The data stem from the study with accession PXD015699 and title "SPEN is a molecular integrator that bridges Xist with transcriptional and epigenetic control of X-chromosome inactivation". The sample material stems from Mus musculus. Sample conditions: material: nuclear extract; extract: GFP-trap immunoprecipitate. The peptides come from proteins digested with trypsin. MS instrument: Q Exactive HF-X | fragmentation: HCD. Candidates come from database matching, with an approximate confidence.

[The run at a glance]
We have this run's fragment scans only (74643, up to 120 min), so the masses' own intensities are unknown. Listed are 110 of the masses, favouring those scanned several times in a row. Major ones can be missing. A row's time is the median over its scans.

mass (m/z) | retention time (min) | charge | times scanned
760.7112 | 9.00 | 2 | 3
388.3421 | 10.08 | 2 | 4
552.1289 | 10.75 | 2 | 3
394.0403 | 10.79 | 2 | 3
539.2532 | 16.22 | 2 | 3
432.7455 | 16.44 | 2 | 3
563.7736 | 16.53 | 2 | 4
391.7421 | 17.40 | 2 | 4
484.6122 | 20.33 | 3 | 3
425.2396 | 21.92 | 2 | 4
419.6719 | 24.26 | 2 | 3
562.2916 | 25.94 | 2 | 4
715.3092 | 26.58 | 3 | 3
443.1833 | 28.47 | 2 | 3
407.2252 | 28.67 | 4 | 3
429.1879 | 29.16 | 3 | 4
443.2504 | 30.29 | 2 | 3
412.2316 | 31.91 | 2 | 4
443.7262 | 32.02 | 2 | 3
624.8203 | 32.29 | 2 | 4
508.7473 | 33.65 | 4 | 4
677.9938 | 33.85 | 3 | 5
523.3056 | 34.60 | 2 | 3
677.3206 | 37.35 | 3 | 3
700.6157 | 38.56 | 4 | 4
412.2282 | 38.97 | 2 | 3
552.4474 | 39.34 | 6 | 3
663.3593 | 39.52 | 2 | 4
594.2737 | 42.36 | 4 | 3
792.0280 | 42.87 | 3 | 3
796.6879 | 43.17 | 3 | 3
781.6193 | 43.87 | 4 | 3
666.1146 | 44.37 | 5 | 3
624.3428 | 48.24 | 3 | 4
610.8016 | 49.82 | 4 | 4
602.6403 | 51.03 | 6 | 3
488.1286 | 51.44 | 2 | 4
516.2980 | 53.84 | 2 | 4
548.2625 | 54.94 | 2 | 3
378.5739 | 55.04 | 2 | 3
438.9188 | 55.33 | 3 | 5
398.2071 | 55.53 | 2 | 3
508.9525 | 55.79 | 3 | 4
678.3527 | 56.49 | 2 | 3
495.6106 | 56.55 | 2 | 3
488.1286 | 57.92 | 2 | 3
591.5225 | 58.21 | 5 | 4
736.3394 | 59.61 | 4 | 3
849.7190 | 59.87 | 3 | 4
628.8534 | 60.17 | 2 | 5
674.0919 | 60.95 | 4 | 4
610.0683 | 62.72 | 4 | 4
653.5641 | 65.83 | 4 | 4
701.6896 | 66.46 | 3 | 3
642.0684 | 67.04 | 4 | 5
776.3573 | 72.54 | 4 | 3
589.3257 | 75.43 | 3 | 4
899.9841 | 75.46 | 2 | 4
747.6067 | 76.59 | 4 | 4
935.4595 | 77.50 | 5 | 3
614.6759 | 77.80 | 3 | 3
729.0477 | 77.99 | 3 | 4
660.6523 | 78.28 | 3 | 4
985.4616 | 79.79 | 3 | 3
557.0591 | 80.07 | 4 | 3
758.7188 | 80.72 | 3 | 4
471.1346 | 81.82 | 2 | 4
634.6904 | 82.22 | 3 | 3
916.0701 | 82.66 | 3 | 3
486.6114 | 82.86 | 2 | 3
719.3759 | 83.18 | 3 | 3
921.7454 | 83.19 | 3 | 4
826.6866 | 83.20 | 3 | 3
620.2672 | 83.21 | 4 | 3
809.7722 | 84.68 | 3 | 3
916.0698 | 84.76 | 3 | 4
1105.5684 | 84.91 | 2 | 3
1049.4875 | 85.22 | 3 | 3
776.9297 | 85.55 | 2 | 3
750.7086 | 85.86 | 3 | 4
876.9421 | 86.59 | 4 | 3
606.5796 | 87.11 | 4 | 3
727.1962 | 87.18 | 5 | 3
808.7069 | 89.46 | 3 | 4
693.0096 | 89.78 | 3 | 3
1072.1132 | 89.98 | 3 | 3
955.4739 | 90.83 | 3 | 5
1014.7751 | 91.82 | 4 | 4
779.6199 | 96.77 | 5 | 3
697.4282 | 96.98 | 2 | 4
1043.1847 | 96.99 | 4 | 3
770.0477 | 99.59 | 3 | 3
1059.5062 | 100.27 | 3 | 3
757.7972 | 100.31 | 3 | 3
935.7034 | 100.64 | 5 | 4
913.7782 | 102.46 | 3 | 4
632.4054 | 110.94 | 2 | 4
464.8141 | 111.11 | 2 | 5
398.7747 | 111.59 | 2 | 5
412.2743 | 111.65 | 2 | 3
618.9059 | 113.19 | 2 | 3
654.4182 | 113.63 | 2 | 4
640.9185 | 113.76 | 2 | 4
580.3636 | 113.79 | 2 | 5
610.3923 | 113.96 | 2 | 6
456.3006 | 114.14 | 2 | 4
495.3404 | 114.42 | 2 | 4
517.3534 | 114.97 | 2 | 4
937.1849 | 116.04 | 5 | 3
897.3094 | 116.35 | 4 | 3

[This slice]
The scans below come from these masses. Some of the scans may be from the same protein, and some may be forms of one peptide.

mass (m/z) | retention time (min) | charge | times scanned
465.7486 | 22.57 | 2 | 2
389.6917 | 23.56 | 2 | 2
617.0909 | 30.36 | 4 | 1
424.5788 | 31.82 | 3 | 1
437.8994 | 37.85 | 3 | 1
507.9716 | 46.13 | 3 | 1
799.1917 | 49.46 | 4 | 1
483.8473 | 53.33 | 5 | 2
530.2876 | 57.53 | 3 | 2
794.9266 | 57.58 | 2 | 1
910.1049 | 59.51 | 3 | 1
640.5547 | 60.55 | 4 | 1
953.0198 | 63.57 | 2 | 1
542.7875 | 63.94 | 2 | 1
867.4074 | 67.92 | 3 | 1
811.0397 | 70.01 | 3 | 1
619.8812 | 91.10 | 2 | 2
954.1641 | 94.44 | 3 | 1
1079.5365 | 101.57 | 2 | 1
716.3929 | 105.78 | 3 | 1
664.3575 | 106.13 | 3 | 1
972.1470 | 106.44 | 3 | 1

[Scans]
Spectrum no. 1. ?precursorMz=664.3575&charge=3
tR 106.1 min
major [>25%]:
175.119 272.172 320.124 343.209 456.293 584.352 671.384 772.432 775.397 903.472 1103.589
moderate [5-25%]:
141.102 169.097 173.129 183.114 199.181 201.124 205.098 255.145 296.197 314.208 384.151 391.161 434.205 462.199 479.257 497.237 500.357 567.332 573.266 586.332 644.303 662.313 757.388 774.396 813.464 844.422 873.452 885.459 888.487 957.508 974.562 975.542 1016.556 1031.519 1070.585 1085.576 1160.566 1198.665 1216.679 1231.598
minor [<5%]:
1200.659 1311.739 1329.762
Candidates:
1. FGDAASLLLSLMTSQIAPR (99%)
From: Nuclear pore complex protein Nup85 (Nup85, Q8R480)
Explained peaks: [(175.119, "y1"), (272.172, "y2"), (343.209, "y3"), (456.293, "y4"), (584.352, "y5"), (671.384, "y6"), (772.432, "y7"), (903.472, "y8"), (1016.556, "y9"), (1103.589, "y10"), (1216.679, "y11"), (1329.762, "y12"), (205.098, "b2"), (320.124, "b3"), (391.161, "b4"), (462.199, "b5"), (662.313, "b7"), (775.397, "b8"), (888.487, "b9"), (255.145, "y2-17"), (885.459, "y8-18"), (1085.576, "y10-18"), (1198.665, "y11-18"), (1311.739, "y12-18"), (644.303, "b7-18"), (757.388, "b8-18"), (957.508, "b10-18"), (1070.585, "b11-18"), (434.205, "a5"), (141.102, "internal AP-28"), (169.097, "internal AP"), (173.129, "internal SL-28"), (183.114, "internal SL-18"), (201.124, "internal SL"), (296.197, "internal SLL-18"), (314.208, "internal SLL")]

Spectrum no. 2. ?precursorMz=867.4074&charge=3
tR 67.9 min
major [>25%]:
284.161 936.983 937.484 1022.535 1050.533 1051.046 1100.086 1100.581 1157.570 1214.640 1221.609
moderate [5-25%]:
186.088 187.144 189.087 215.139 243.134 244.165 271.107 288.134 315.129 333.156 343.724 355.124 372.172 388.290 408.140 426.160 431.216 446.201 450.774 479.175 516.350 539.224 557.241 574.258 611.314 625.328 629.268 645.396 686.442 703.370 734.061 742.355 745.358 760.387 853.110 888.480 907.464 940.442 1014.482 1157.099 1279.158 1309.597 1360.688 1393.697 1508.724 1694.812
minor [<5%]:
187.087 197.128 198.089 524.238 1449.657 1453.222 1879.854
Candidates:
1. WTGTQFGQWDTAGFENEEQKLK (99%)
From: Lysine-rich nucleolar protein 1 (Knop1, Q9Z2Q2)
Explained peaks: [(388.290, "y3"), (516.350, "y4"), (645.396, "y5"), (888.480, "y7"), (1221.609, "y10"), (611.314, "y10^2+"), (1393.697, "y12"), (1508.724, "y13"), (1694.812, "y14"), (1879.854, "y16"), (940.442, "y16^2+"), (288.134, "b2"), (446.201, "b4"), (574.258, "b5"), (557.241, "b5-17")]

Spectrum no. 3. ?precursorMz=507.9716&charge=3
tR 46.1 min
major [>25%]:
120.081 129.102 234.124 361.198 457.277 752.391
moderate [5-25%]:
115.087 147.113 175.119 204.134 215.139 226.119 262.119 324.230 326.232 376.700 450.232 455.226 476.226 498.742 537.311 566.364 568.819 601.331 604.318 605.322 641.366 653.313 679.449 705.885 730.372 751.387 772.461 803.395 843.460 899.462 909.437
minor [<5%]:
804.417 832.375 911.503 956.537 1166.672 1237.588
Candidates:
1. LNKPILLEGSPGVGK (99%)
From: Midasin (Mdn1, A2ANY6)
Explained peaks: [(147.113, "y1"), (204.134, "y2"), (457.277, "y5"), (601.331, "y7"), (730.372, "y8"), (843.460, "y9"), (956.537, "y10"), (1166.672, "y12"), (566.364, "b5"), (679.449, "b6"), (129.102, "y1-18")]

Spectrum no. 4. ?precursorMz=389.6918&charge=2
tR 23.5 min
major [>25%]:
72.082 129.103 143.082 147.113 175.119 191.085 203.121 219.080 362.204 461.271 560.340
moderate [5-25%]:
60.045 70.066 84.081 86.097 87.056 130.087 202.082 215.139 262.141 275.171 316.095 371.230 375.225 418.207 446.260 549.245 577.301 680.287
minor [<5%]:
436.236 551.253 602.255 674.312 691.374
Candidates:
1. SNMALDK (99%)
From: Lysine-rich nucleolar protein 1 (Knop1, Q9Z2Q2)
Explained peaks: [(147.113, "y1"), (262.141, "y2"), (375.225, "y3"), (446.260, "y4"), (577.301, "y5"), (202.082, "b2"), (129.103, "y1-18"), (130.087, "y1-17"), (674.312, "y6-17"), (316.095, "b3-17"), (60.045, "a1"), (84.081, "K-17 immonium"), (86.097, "L/I immonium"), (87.056, "N immonium")]
Further peaks fit a co-eluting peptide: SMVVSGAK, charge 2, m/z 389.71; its peaks: b2 219.080, y3 275.171, y4 362.204, y5 461.271, y6 560.340

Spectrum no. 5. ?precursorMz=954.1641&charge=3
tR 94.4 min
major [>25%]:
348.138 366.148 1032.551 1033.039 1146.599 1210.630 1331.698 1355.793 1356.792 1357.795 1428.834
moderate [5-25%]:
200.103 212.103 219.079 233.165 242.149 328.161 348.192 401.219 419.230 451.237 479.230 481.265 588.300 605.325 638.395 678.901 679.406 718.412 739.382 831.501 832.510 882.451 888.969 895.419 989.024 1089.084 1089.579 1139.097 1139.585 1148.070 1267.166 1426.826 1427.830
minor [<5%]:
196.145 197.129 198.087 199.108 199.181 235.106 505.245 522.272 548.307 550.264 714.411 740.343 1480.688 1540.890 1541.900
Candidates:
1. AQQLQDISSLLWTNMAVPSVAEFRR (90%)
From: Midasin (Mdn1, A2ANY6)
Explained peaks: [(481.265, "y8^2+"), (739.382, "y13^2+"), (888.969, "y15^2+"), (989.024, "y17^2+"), (1032.551, "y18^2+"), (1089.084, "y19^2+"), (1146.599, "y20^2+"), (1210.630, "y21^2+"), (1267.166, "y22^2+"), (200.103, "b2"), (328.161, "b3"), (401.219, "internal LWT"), (1089.579, "y19^2+ isotope")]
Further peaks fit a co-eluting peptide: MSFIAPNLSIIIGASTAAK, charge 2, m/z 953.03; its peaks: b2 219.079, b3 366.148, b4 479.230, y6 548.307, y7 605.325, y8 718.412, y9 831.501, y14 1355.793, y15 1426.826

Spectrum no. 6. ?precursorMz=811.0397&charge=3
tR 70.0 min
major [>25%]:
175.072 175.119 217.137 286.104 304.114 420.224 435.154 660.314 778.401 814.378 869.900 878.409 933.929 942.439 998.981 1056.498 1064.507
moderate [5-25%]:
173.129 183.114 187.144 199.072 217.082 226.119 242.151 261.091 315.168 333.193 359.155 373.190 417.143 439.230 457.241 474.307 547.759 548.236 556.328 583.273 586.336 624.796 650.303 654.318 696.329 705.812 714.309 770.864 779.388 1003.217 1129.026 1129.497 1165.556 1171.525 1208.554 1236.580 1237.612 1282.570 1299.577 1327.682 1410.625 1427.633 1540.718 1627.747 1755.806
Candidates:
1. SSEMLQQSLQQDYDRAMSWK (99%)
From: Lysine-rich nucleolar protein 1 (Knop1, Q9Z2Q2)
Explained peaks: [(333.193, "y2"), (420.224, "y3"), (778.401, "y6"), (1056.498, "y8"), (1171.525, "y9"), (1299.577, "y10"), (1427.633, "y11"), (1540.718, "y12"), (770.864, "y12^2+"), (1627.747, "y13"), (814.378, "y13^2+"), (1755.806, "y14"), (878.409, "y14^2+"), (942.439, "y15^2+"), (998.981, "y16^2+"), (1064.507, "y17^2+"), (1129.026, "y18^2+"), (175.072, "b2"), (304.114, "b3"), (435.154, "b4"), (548.236, "b5"), (1410.625, "y11-17"), (705.812, "y11-17^2+"), (869.900, "y14-17^2+"), (933.929, "y15-17^2+"), (286.104, "b3-18"), (417.143, "b4-18"), (199.072, "internal SE-18"), (217.082, "internal SE"), (242.151, "internal LQ"), (261.091, "internal EM"), (373.190, "internal MLQ"), (457.241, "internal LQQS")]

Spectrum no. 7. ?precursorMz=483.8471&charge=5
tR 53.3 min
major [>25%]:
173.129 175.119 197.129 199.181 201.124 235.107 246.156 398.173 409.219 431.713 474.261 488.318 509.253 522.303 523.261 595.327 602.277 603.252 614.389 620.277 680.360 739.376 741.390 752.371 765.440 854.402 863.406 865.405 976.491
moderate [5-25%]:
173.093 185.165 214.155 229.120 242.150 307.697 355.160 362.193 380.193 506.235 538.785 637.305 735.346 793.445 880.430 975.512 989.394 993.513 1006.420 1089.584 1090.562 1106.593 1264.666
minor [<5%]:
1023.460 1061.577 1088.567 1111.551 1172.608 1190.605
Candidates:
1. QLFHPEQLITGKEDAANNYAR (99%)
From: Tubulin alpha-1A chain (Tuba1a, P68369) (or a close relative)
Explained peaks: [(175.119, "y1"), (246.156, "y2"), (409.219, "y3"), (523.261, "y4"), (637.305, "y5"), (242.150, "b2"), (752.371, "b6"), (880.430, "b7"), (993.513, "b8"), (1106.593, "b9"), (1264.666, "b11"), (506.235, "y4-17"), (620.277, "y5-17"), (1006.420, "y9-17"), (509.253, "b4-17"), (735.346, "b6-17"), (863.406, "b7-17"), (431.713, "b7-18^2+"), (976.491, "b8-17"), (595.327, "b10-18^2+"), (214.155, "a2"), (235.107, "internal YA"), (355.160, "internal PEQ")]

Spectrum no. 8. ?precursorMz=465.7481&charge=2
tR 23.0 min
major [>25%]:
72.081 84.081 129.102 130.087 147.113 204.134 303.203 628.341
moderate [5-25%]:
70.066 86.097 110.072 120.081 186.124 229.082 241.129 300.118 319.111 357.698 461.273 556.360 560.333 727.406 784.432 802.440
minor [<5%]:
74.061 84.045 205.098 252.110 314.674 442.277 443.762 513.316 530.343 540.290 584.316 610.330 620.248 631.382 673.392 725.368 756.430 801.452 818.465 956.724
Candidates:
1. [Acetyl]-ADAAVGKEK (90%)
From: Chromatin accessibility complex protein 1 (Chrac1, Q9JKP8)
Explained peaks: [(147.113, "y1"), (461.273, "y4"), (560.333, "y5"), (631.382, "y6"), (229.082, "b2"), (300.118, "b3"), (129.102, "y1-18"), (130.087, "y1-17"), (72.081, "V immonium"), (84.045, "E-18 immonium"), (84.081, "K-17 immonium")]

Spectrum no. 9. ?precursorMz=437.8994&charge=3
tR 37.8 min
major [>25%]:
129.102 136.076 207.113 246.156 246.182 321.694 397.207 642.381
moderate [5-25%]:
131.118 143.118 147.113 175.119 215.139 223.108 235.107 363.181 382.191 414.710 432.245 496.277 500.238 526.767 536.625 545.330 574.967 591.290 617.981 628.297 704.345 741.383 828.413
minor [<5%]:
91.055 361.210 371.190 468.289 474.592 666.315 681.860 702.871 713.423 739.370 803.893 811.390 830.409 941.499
Candidates:
1. LQEISLQHGMR (99%)
From: Chromosome transmission fidelity protein 18 homolog (Chtf18, Q8BIW9)
Explained peaks: [(175.119, "y1"), (363.181, "y3"), (500.238, "y4"), (628.297, "y5"), (741.383, "y6"), (828.413, "y7"), (414.710, "y7^2+"), (941.499, "y8"), (371.190, "b3"), (811.390, "y7-17"), (526.767, "y9-18^2+"), (591.290, "y10-17^2+")]

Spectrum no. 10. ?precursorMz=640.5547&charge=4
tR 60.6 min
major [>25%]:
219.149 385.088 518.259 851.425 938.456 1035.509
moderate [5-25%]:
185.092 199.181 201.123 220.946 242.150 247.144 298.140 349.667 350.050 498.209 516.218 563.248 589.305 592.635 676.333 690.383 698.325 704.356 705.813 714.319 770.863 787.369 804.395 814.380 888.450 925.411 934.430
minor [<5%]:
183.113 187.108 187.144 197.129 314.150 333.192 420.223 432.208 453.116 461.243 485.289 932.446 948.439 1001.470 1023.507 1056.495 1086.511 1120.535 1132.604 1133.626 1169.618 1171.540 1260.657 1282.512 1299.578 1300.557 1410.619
Compared with scan 6, this peptide measures about 128.09 Da heavier. The peaks in common include that scan's y2, y3, y8, y10, y12^2+ and y13^2+. Moved by the same mass: that scan's b3 to 432.208 (b4 here), b4 to 563.248 (b5 here), b5 to 676.333 (b6 here).
Candidates:
1. KSSEMLQQSLQQDYDRAMSWK (99%)
From: Lysine-rich nucleolar protein 1 (Knop1, Q9Z2Q2)
Explained peaks: [(333.192, "y2"), (420.223, "y3"), (1056.495, "y8"), (1299.578, "y10"), (714.319, "y11^2+"), (770.863, "y12^2+"), (814.380, "y13^2+"), (432.208, "b4"), (563.248, "b5"), (676.333, "b6"), (804.395, "b7"), (932.446, "b8"), (1410.619, "y11-17"), (705.813, "y11-17^2+"), (787.369, "b7-17"), (1001.470, "b9-18")]
Further peaks fit a co-eluting peptide: HSGSFLSAPAEFAQENKAPFEAVK, charge 4, m/z 641.32; its peaks: b5 516.218, y6 690.383, y10 1132.604, y11 1260.657

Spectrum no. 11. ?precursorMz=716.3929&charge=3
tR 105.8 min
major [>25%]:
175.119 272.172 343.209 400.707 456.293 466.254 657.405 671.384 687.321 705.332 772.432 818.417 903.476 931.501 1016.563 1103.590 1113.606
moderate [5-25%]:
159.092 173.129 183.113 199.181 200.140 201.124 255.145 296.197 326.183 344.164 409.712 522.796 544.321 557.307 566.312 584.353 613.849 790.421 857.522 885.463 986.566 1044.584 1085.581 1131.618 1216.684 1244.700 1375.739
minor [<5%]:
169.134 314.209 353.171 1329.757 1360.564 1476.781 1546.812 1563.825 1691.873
Relative to scan 1, the neutral mass is about 156.11 Da heavier. Shared peaks include that scan's y5, y6, y7, y8, y9, y10, y11 and y12. Shifted by that mass: that scan's b7 to 818.417 (b8 here), b8 to 931.501 (b9 here), b9 to 1044.584 (b10 here).
Candidates:
1. RFGDAASLLLSLMTSQIAPR (99%)
From: Nuclear pore complex protein Nup85 (Nup85, Q8R480)
Explained peaks: [(175.119, "y1"), (272.172, "y2"), (343.209, "y3"), (456.293, "y4"), (584.353, "y5"), (671.384, "y6"), (772.432, "y7"), (903.476, "y8"), (1016.563, "y9"), (1103.590, "y10"), (1216.684, "y11"), (1329.757, "y12"), (705.332, "b7"), (353.171, "b7^2+"), (818.417, "b8"), (409.712, "b8^2+"), (931.501, "b9"), (466.254, "b9^2+"), (1044.584, "b10"), (522.796, "b10^2+"), (1131.618, "b11"), (566.312, "b11^2+"), (1244.700, "b12"), (1375.739, "b13"), (1476.781, "b14"), (1563.825, "b15"), (1691.873, "b16"), (255.145, "y2-17"), (326.183, "y3-17"), (885.463, "y8-18"), (1085.581, "y10-18"), (687.321, "b7-18"), (344.164, "b7-18^2+"), (400.707, "b8-18^2+"), (1113.606, "b11-18"), (557.307, "b11-18^2+"), (613.849, "b12-18^2+"), (790.421, "a8"), (173.129, "internal SL-28"), (183.113, "internal SL-18"), (201.124, "internal SL"), (296.197, "internal SLL-18"), (314.209, "internal SLL")]

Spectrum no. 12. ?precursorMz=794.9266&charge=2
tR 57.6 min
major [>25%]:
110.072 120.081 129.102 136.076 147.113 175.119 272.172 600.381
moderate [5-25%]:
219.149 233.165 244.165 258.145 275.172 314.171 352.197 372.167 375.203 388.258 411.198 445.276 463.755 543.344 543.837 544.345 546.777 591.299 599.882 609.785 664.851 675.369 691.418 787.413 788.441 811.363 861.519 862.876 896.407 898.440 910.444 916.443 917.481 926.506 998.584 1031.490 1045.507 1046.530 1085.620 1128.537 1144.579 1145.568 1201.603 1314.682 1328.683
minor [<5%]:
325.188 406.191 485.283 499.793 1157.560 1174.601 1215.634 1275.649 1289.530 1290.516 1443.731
Candidates:
1. LFNESHGIFVGLQK (99%)
From: Nuclear pore complex protein Nup85 (Nup85, Q8R480)
Explained peaks: [(147.113, "y1"), (275.172, "y2"), (388.258, "y3"), (445.276, "y4"), (544.345, "y5"), (691.418, "y6"), (861.519, "y8"), (998.584, "y9"), (499.793, "y9^2+"), (1085.620, "y10"), (1328.683, "y12"), (664.851, "y12^2+"), (375.203, "b3"), (898.440, "b8"), (1045.507, "b9"), (1144.579, "b10"), (1201.603, "b11"), (1314.682, "b12"), (129.102, "y1-18"), (258.145, "y2-17"), (233.165, "a2"), (110.072, "H immonium"), (120.081, "F immonium")]

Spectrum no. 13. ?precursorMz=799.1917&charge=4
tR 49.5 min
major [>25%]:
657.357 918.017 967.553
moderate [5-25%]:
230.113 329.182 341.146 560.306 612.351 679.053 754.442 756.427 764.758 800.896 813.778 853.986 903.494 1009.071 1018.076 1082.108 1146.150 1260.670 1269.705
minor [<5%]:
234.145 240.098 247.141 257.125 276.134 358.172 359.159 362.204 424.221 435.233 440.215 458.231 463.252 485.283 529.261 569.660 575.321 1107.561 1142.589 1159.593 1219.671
Candidates:
1. GTSTRKPRPVSQLVAQQVTQQFVPPTQSK (90%)
From: YY1-associated factor 2 (Yaf2, Q99LW6)
Explained peaks: [(234.145, "y2"), (362.204, "y3"), (463.252, "y4"), (560.306, "y5"), (657.357, "y6"), (329.182, "y6^2+"), (756.427, "y7"), (903.494, "y8"), (1260.670, "y11"), (754.442, "b14^2+"), (853.986, "b16^2+"), (569.660, "b16^3+"), (918.017, "b17^2+"), (612.351, "b17^3+"), (967.553, "b18^2+"), (1018.076, "b19^2+"), (679.053, "b19^3+"), (1082.108, "b20^2+"), (1219.671, "b22^2+"), (1142.589, "y10-17"), (1009.071, "b19-18^2+"), (230.113, "internal TQ"), (257.125, "internal QQ"), (276.134, "internal QF"), (358.172, "internal TQQ"), (424.221, "internal PPTQ")]

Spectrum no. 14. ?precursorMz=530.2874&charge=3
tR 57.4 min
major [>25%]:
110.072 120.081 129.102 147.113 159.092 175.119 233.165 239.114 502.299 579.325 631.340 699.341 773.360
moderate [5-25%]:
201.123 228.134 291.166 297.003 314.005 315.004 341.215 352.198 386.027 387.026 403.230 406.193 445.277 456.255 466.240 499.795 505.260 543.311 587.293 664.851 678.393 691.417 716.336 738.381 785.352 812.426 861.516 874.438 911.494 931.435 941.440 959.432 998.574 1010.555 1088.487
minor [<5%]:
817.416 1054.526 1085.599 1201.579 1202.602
Same neutral mass as scan 12, at another charge and at about the same time. Recurring here: scan 12's y1, y4, y6, y8, y9, y9^2+, y10 and y12^2+.
Candidates:
1. LFNESHGIFVGLQK (99%)
From: Nuclear pore complex protein Nup85 (Nup85, Q8R480)
Explained peaks: [(147.113, "y1"), (445.277, "y4"), (691.417, "y6"), (861.516, "y8"), (998.574, "y9"), (499.795, "y9^2+"), (1085.599, "y10"), (543.311, "y10^2+"), (664.851, "y12^2+"), (738.381, "y13^2+"), (785.352, "b7"), (1201.579, "b11"), (129.102, "y1-18"), (233.165, "a2"), (110.072, "H immonium"), (120.081, "F immonium")]

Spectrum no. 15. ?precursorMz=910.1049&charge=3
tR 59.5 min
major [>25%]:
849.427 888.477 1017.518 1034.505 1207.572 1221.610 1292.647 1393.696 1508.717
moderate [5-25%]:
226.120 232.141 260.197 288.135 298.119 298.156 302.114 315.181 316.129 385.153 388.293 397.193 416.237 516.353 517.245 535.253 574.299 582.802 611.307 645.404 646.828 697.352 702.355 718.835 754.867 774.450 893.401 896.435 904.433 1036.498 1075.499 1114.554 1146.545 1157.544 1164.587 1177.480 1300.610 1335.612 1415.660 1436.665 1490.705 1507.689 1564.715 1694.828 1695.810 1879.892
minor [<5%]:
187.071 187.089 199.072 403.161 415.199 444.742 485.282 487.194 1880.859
Compared with scan 2, the neutral mass is about 128.09 Da heavier. The peaks in common include that scan's y5, y7, y10, y10^2+, y12, y13, y14 and y16. Shifted by that mass: scan 2's b2 to 416.237 (b3 here), b4 to 574.299 (b5 here), b5 to 702.355 (b6 here).
Candidates:
1. KWTGTQFGQWDTAGFENEEQKLK (99%)
From: Lysine-rich nucleolar protein 1 (Knop1, Q9Z2Q2)
Explained peaks: [(260.197, "y2"), (388.293, "y3"), (516.353, "y4"), (645.404, "y5"), (888.477, "y7"), (444.742, "y7^2+"), (1017.518, "y8"), (1164.587, "y9"), (582.802, "y9^2+"), (1221.610, "y10"), (611.307, "y10^2+"), (1292.647, "y11"), (646.828, "y11^2+"), (1393.696, "y12"), (697.352, "y12^2+"), (1508.717, "y13"), (754.867, "y13^2+"), (1694.828, "y14"), (1879.892, "y16"), (1207.572, "y21^2+"), (1300.610, "y22^2+"), (315.181, "b2"), (416.237, "b3"), (574.299, "b5"), (702.355, "b6"), (849.427, "b7"), (1034.505, "b9"), (1335.612, "b11"), (1436.665, "b12"), (718.835, "b12^2+"), (1507.689, "b13"), (1564.715, "b14"), (1490.705, "y13-18"), (298.156, "b2-17"), (904.433, "precursor-17^3+"), (288.135, "internal WT"), (302.114, "internal WD"), (385.153, "internal WDT-18"), (403.161, "internal WDT"), (487.194, "internal GQWD")]

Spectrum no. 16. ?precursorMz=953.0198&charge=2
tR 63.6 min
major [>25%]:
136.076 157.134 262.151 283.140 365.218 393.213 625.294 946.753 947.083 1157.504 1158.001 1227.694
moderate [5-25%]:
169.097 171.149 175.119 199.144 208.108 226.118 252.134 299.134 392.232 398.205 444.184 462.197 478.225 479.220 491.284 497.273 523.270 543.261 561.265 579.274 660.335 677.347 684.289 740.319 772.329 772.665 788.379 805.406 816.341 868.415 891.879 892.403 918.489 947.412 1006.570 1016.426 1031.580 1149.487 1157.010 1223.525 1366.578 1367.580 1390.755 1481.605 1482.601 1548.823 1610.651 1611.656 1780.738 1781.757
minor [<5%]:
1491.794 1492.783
Candidates:
1. VVSAGTYPVLIQGETSVGK (99%)
From: Midasin (Mdn1, A2ANY6)
Explained peaks: [(491.284, "y5"), (677.347, "y7"), (805.406, "y8"), (918.489, "y9"), (1031.580, "y10"), (1227.694, "y12"), (1390.755, "y13"), (1491.794, "y14"), (1548.823, "y15"), (199.144, "b2"), (788.379, "y8-17"), (497.273, "b6-18"), (660.335, "b7-18"), (171.149, "a2"), (136.076, "Y immonium")]
Further peaks fit a co-eluting peptide: QPAIMPGQSYGLEDGSCSYKDFSESR, charge 3, m/z 951.42; its peaks: y1 175.119, b2 226.118, y2 262.151, y4 478.225, y5 625.294, y6 740.319, y7 868.415

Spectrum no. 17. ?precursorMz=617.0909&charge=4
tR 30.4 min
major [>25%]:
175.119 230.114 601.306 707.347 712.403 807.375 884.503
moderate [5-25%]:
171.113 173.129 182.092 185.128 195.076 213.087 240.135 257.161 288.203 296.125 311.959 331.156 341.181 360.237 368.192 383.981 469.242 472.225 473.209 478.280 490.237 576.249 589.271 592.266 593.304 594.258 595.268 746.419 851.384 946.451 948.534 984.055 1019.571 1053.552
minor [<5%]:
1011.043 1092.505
Candidates:
1. TQTPAAQPVPRPVSQARPPPNQK (90%)
From: Parafibromin (Cdc73, Q8JZM7)
Explained peaks: [(884.503, "y16^2+"), (948.534, "y17^2+"), (984.055, "y18^2+"), (1019.571, "y19^2+"), (712.403, "y20^3+"), (230.114, "b2"), (257.161, "y2-18"), (469.242, "y4-17"), (213.087, "b2-17"), (240.135, "internal PAA"), (341.181, "internal TPAA"), (368.192, "internal PAAQ")]

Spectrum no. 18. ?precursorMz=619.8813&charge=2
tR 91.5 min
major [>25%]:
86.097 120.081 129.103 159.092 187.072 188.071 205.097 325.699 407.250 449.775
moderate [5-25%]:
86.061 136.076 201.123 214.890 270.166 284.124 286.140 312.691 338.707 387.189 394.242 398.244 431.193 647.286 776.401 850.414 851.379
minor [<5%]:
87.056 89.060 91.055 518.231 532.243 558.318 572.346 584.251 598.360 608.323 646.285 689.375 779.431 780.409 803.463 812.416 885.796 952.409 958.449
Candidates: no confident match

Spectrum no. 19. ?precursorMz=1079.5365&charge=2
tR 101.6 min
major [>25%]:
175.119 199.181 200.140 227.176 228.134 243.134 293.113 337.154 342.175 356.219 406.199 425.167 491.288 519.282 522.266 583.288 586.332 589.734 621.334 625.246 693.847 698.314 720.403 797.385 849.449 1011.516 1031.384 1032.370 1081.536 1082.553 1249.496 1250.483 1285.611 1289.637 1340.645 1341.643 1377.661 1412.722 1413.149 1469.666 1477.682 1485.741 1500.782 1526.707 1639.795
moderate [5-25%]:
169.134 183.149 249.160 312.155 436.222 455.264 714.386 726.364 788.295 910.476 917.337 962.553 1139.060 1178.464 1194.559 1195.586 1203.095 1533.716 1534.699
Candidates:
1. IIEYIGEEEATLVDFVCSK (99%)
From: RNA-binding protein 25 (Rbm25, B2RY56)
Explained peaks: [(337.154, "y3"), (436.222, "y4"), (583.288, "y5"), (698.314, "y6"), (797.385, "y7"), (910.476, "y8"), (1011.516, "y9"), (1082.553, "y10"), (1340.645, "y12"), (1469.666, "y13"), (1526.707, "y14"), (1639.795, "y15"), (227.176, "b2"), (356.219, "b3"), (519.282, "b4"), (1194.559, "y11-17"), (199.181, "a2"), (491.288, "a4"), (406.199, "internal IEY"), (1341.643, "y12 isotope")]

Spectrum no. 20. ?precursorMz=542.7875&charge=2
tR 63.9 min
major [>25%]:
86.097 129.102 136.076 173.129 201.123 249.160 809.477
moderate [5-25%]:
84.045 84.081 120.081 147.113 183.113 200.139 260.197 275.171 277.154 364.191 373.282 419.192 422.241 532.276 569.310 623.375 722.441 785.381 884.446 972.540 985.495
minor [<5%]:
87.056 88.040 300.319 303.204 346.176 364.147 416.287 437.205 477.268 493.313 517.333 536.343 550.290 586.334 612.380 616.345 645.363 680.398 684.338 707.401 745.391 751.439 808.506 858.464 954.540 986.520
Candidates:
1. VTVTDFFQK (99%)
From: Rhophilin-2 (Rhpn2, Q8BWR8)
Explained peaks: [(147.113, "y1"), (275.171, "y2"), (422.241, "y3"), (569.310, "y4"), (684.338, "y5"), (785.381, "y6"), (884.446, "y7"), (985.495, "y8"), (201.123, "b2"), (129.102, "y1-18"), (183.113, "b2-18"), (173.129, "a2"), (364.147, "internal TDF"), (84.045, "Q-17 immonium"), (84.081, "K-17 immonium"), (88.040, "D immonium"), (120.081, "F immonium")]
Further peaks fit a co-eluting peptide: LYSVSYLLK, charge 2, m/z 543.32; its peaks: y2 260.197, b2 277.154, y3 373.282, y4 536.343, b5 550.290, y5 623.375, y6 722.441, y7 809.477, y8 972.540

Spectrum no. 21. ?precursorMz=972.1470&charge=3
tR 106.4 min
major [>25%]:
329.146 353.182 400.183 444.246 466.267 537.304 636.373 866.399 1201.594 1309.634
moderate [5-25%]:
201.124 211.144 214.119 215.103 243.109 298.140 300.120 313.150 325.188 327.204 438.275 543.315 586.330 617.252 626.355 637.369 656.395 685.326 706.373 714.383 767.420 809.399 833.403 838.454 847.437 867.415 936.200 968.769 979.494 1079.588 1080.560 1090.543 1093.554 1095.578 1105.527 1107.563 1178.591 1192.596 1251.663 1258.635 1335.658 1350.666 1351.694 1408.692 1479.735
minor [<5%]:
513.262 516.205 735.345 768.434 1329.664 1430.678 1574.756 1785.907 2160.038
Candidates:
1. DVNALPETLSDALRQWFELVTASDHS (90%)
From: Midasin (Mdn1, A2ANY6)
Explained peaks: [(243.109, "y2"), (516.205, "y5"), (617.252, "y6"), (1105.527, "y10"), (1201.594, "y21^2+"), (1350.666, "y24^2+"), (215.103, "b2"), (329.146, "b3"), (400.183, "b4"), (513.262, "b5")]

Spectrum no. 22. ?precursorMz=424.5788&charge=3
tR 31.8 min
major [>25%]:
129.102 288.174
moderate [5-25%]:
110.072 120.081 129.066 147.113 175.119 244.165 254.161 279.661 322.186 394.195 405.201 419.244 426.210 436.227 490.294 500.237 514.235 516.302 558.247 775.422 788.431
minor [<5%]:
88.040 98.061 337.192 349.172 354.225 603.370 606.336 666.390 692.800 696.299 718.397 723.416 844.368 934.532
Candidates:
1. HLANIGLSYRK (85%)
From: Midasin (Mdn1, A2ANY6)
Explained peaks: [(147.113, "y1"), (666.390, "y5"), (723.416, "y6"), (322.186, "b3"), (436.227, "b4"), (606.336, "b6"), (129.102, "y1-18"), (788.431, "b8-18"), (110.072, "H immonium")]

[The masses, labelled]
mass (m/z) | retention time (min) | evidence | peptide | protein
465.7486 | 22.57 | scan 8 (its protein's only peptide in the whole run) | [Acetyl]-ADAAVGKEK | Chrac1 (rests on one peptide)
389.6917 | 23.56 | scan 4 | SNMALDK | Knop1
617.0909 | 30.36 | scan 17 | TQTPAAQPVPRPVSQARPPPNQK | Cdc73
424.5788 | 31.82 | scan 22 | HLANIGLSYRK | Mdn1
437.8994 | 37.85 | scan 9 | LQEISLQHGMR | Chtf18
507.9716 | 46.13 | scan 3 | LNKPILLEGSPGVGK | Mdn1
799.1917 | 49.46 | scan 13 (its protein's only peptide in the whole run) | GTSTRKPRPVSQLVAQQVTQQFVPPTQSK | Yaf2 (rests on one peptide)
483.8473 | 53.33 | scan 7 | QLFHPEQLITGKEDAANNYAR | Tuba1a (or a close relative)
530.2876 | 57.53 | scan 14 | LFNESHGIFVGLQK | Nup85
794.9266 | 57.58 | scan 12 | LFNESHGIFVGLQK | Nup85
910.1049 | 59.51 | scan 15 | KWTGTQFGQWDTAGFENEEQKLK | Knop1
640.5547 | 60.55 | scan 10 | KSSEMLQQSLQQDYDRAMSWK | Knop1
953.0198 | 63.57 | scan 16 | VVSAGTYPVLIQGETSVGK | Mdn1
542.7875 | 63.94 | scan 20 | VTVTDFFQK | Rhpn2
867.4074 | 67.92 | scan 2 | WTGTQFGQWDTAGFENEEQKLK | Knop1
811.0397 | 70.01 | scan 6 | SSEMLQQSLQQDYDRAMSWK | Knop1
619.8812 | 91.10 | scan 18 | unlabelled | -
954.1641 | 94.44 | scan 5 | AQQLQDISSLLWTNMAVPSVAEFRR | Mdn1
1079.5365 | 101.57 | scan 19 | IIEYIGEEEATLVDFVCSK | Rbm25
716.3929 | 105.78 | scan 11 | RFGDAASLLLSLMTSQIAPR | Nup85
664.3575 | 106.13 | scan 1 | FGDAASLLLSLMTSQIAPR | Nup85
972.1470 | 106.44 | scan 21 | DVNALPETLSDALRQWFELVTASDHS | Mdn1

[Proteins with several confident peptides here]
- Scans 1, 11, 12 and 14: 3 peptides of Nuclear pore complex protein Nup85 (Nup85, Q8R480). These scans cover residues 71-84 and 552-571 of its 656 residues.
- Scans 2, 4, 6, 10 and 15: 5 peptides of Lysine-rich nucleolar protein 1 (Knop1, Q9Z2Q2). These scans cover residues 373-395 and 420-447 of its 478 residues.
- Scans 3, 5, 16, 21 and 22: 5 peptides of Midasin (Mdn1, A2ANY6). These scans cover residues 1068-1086, 1740-1754, 3097-3121, 4124-4134 and 5564-5589 of its 5589 residues.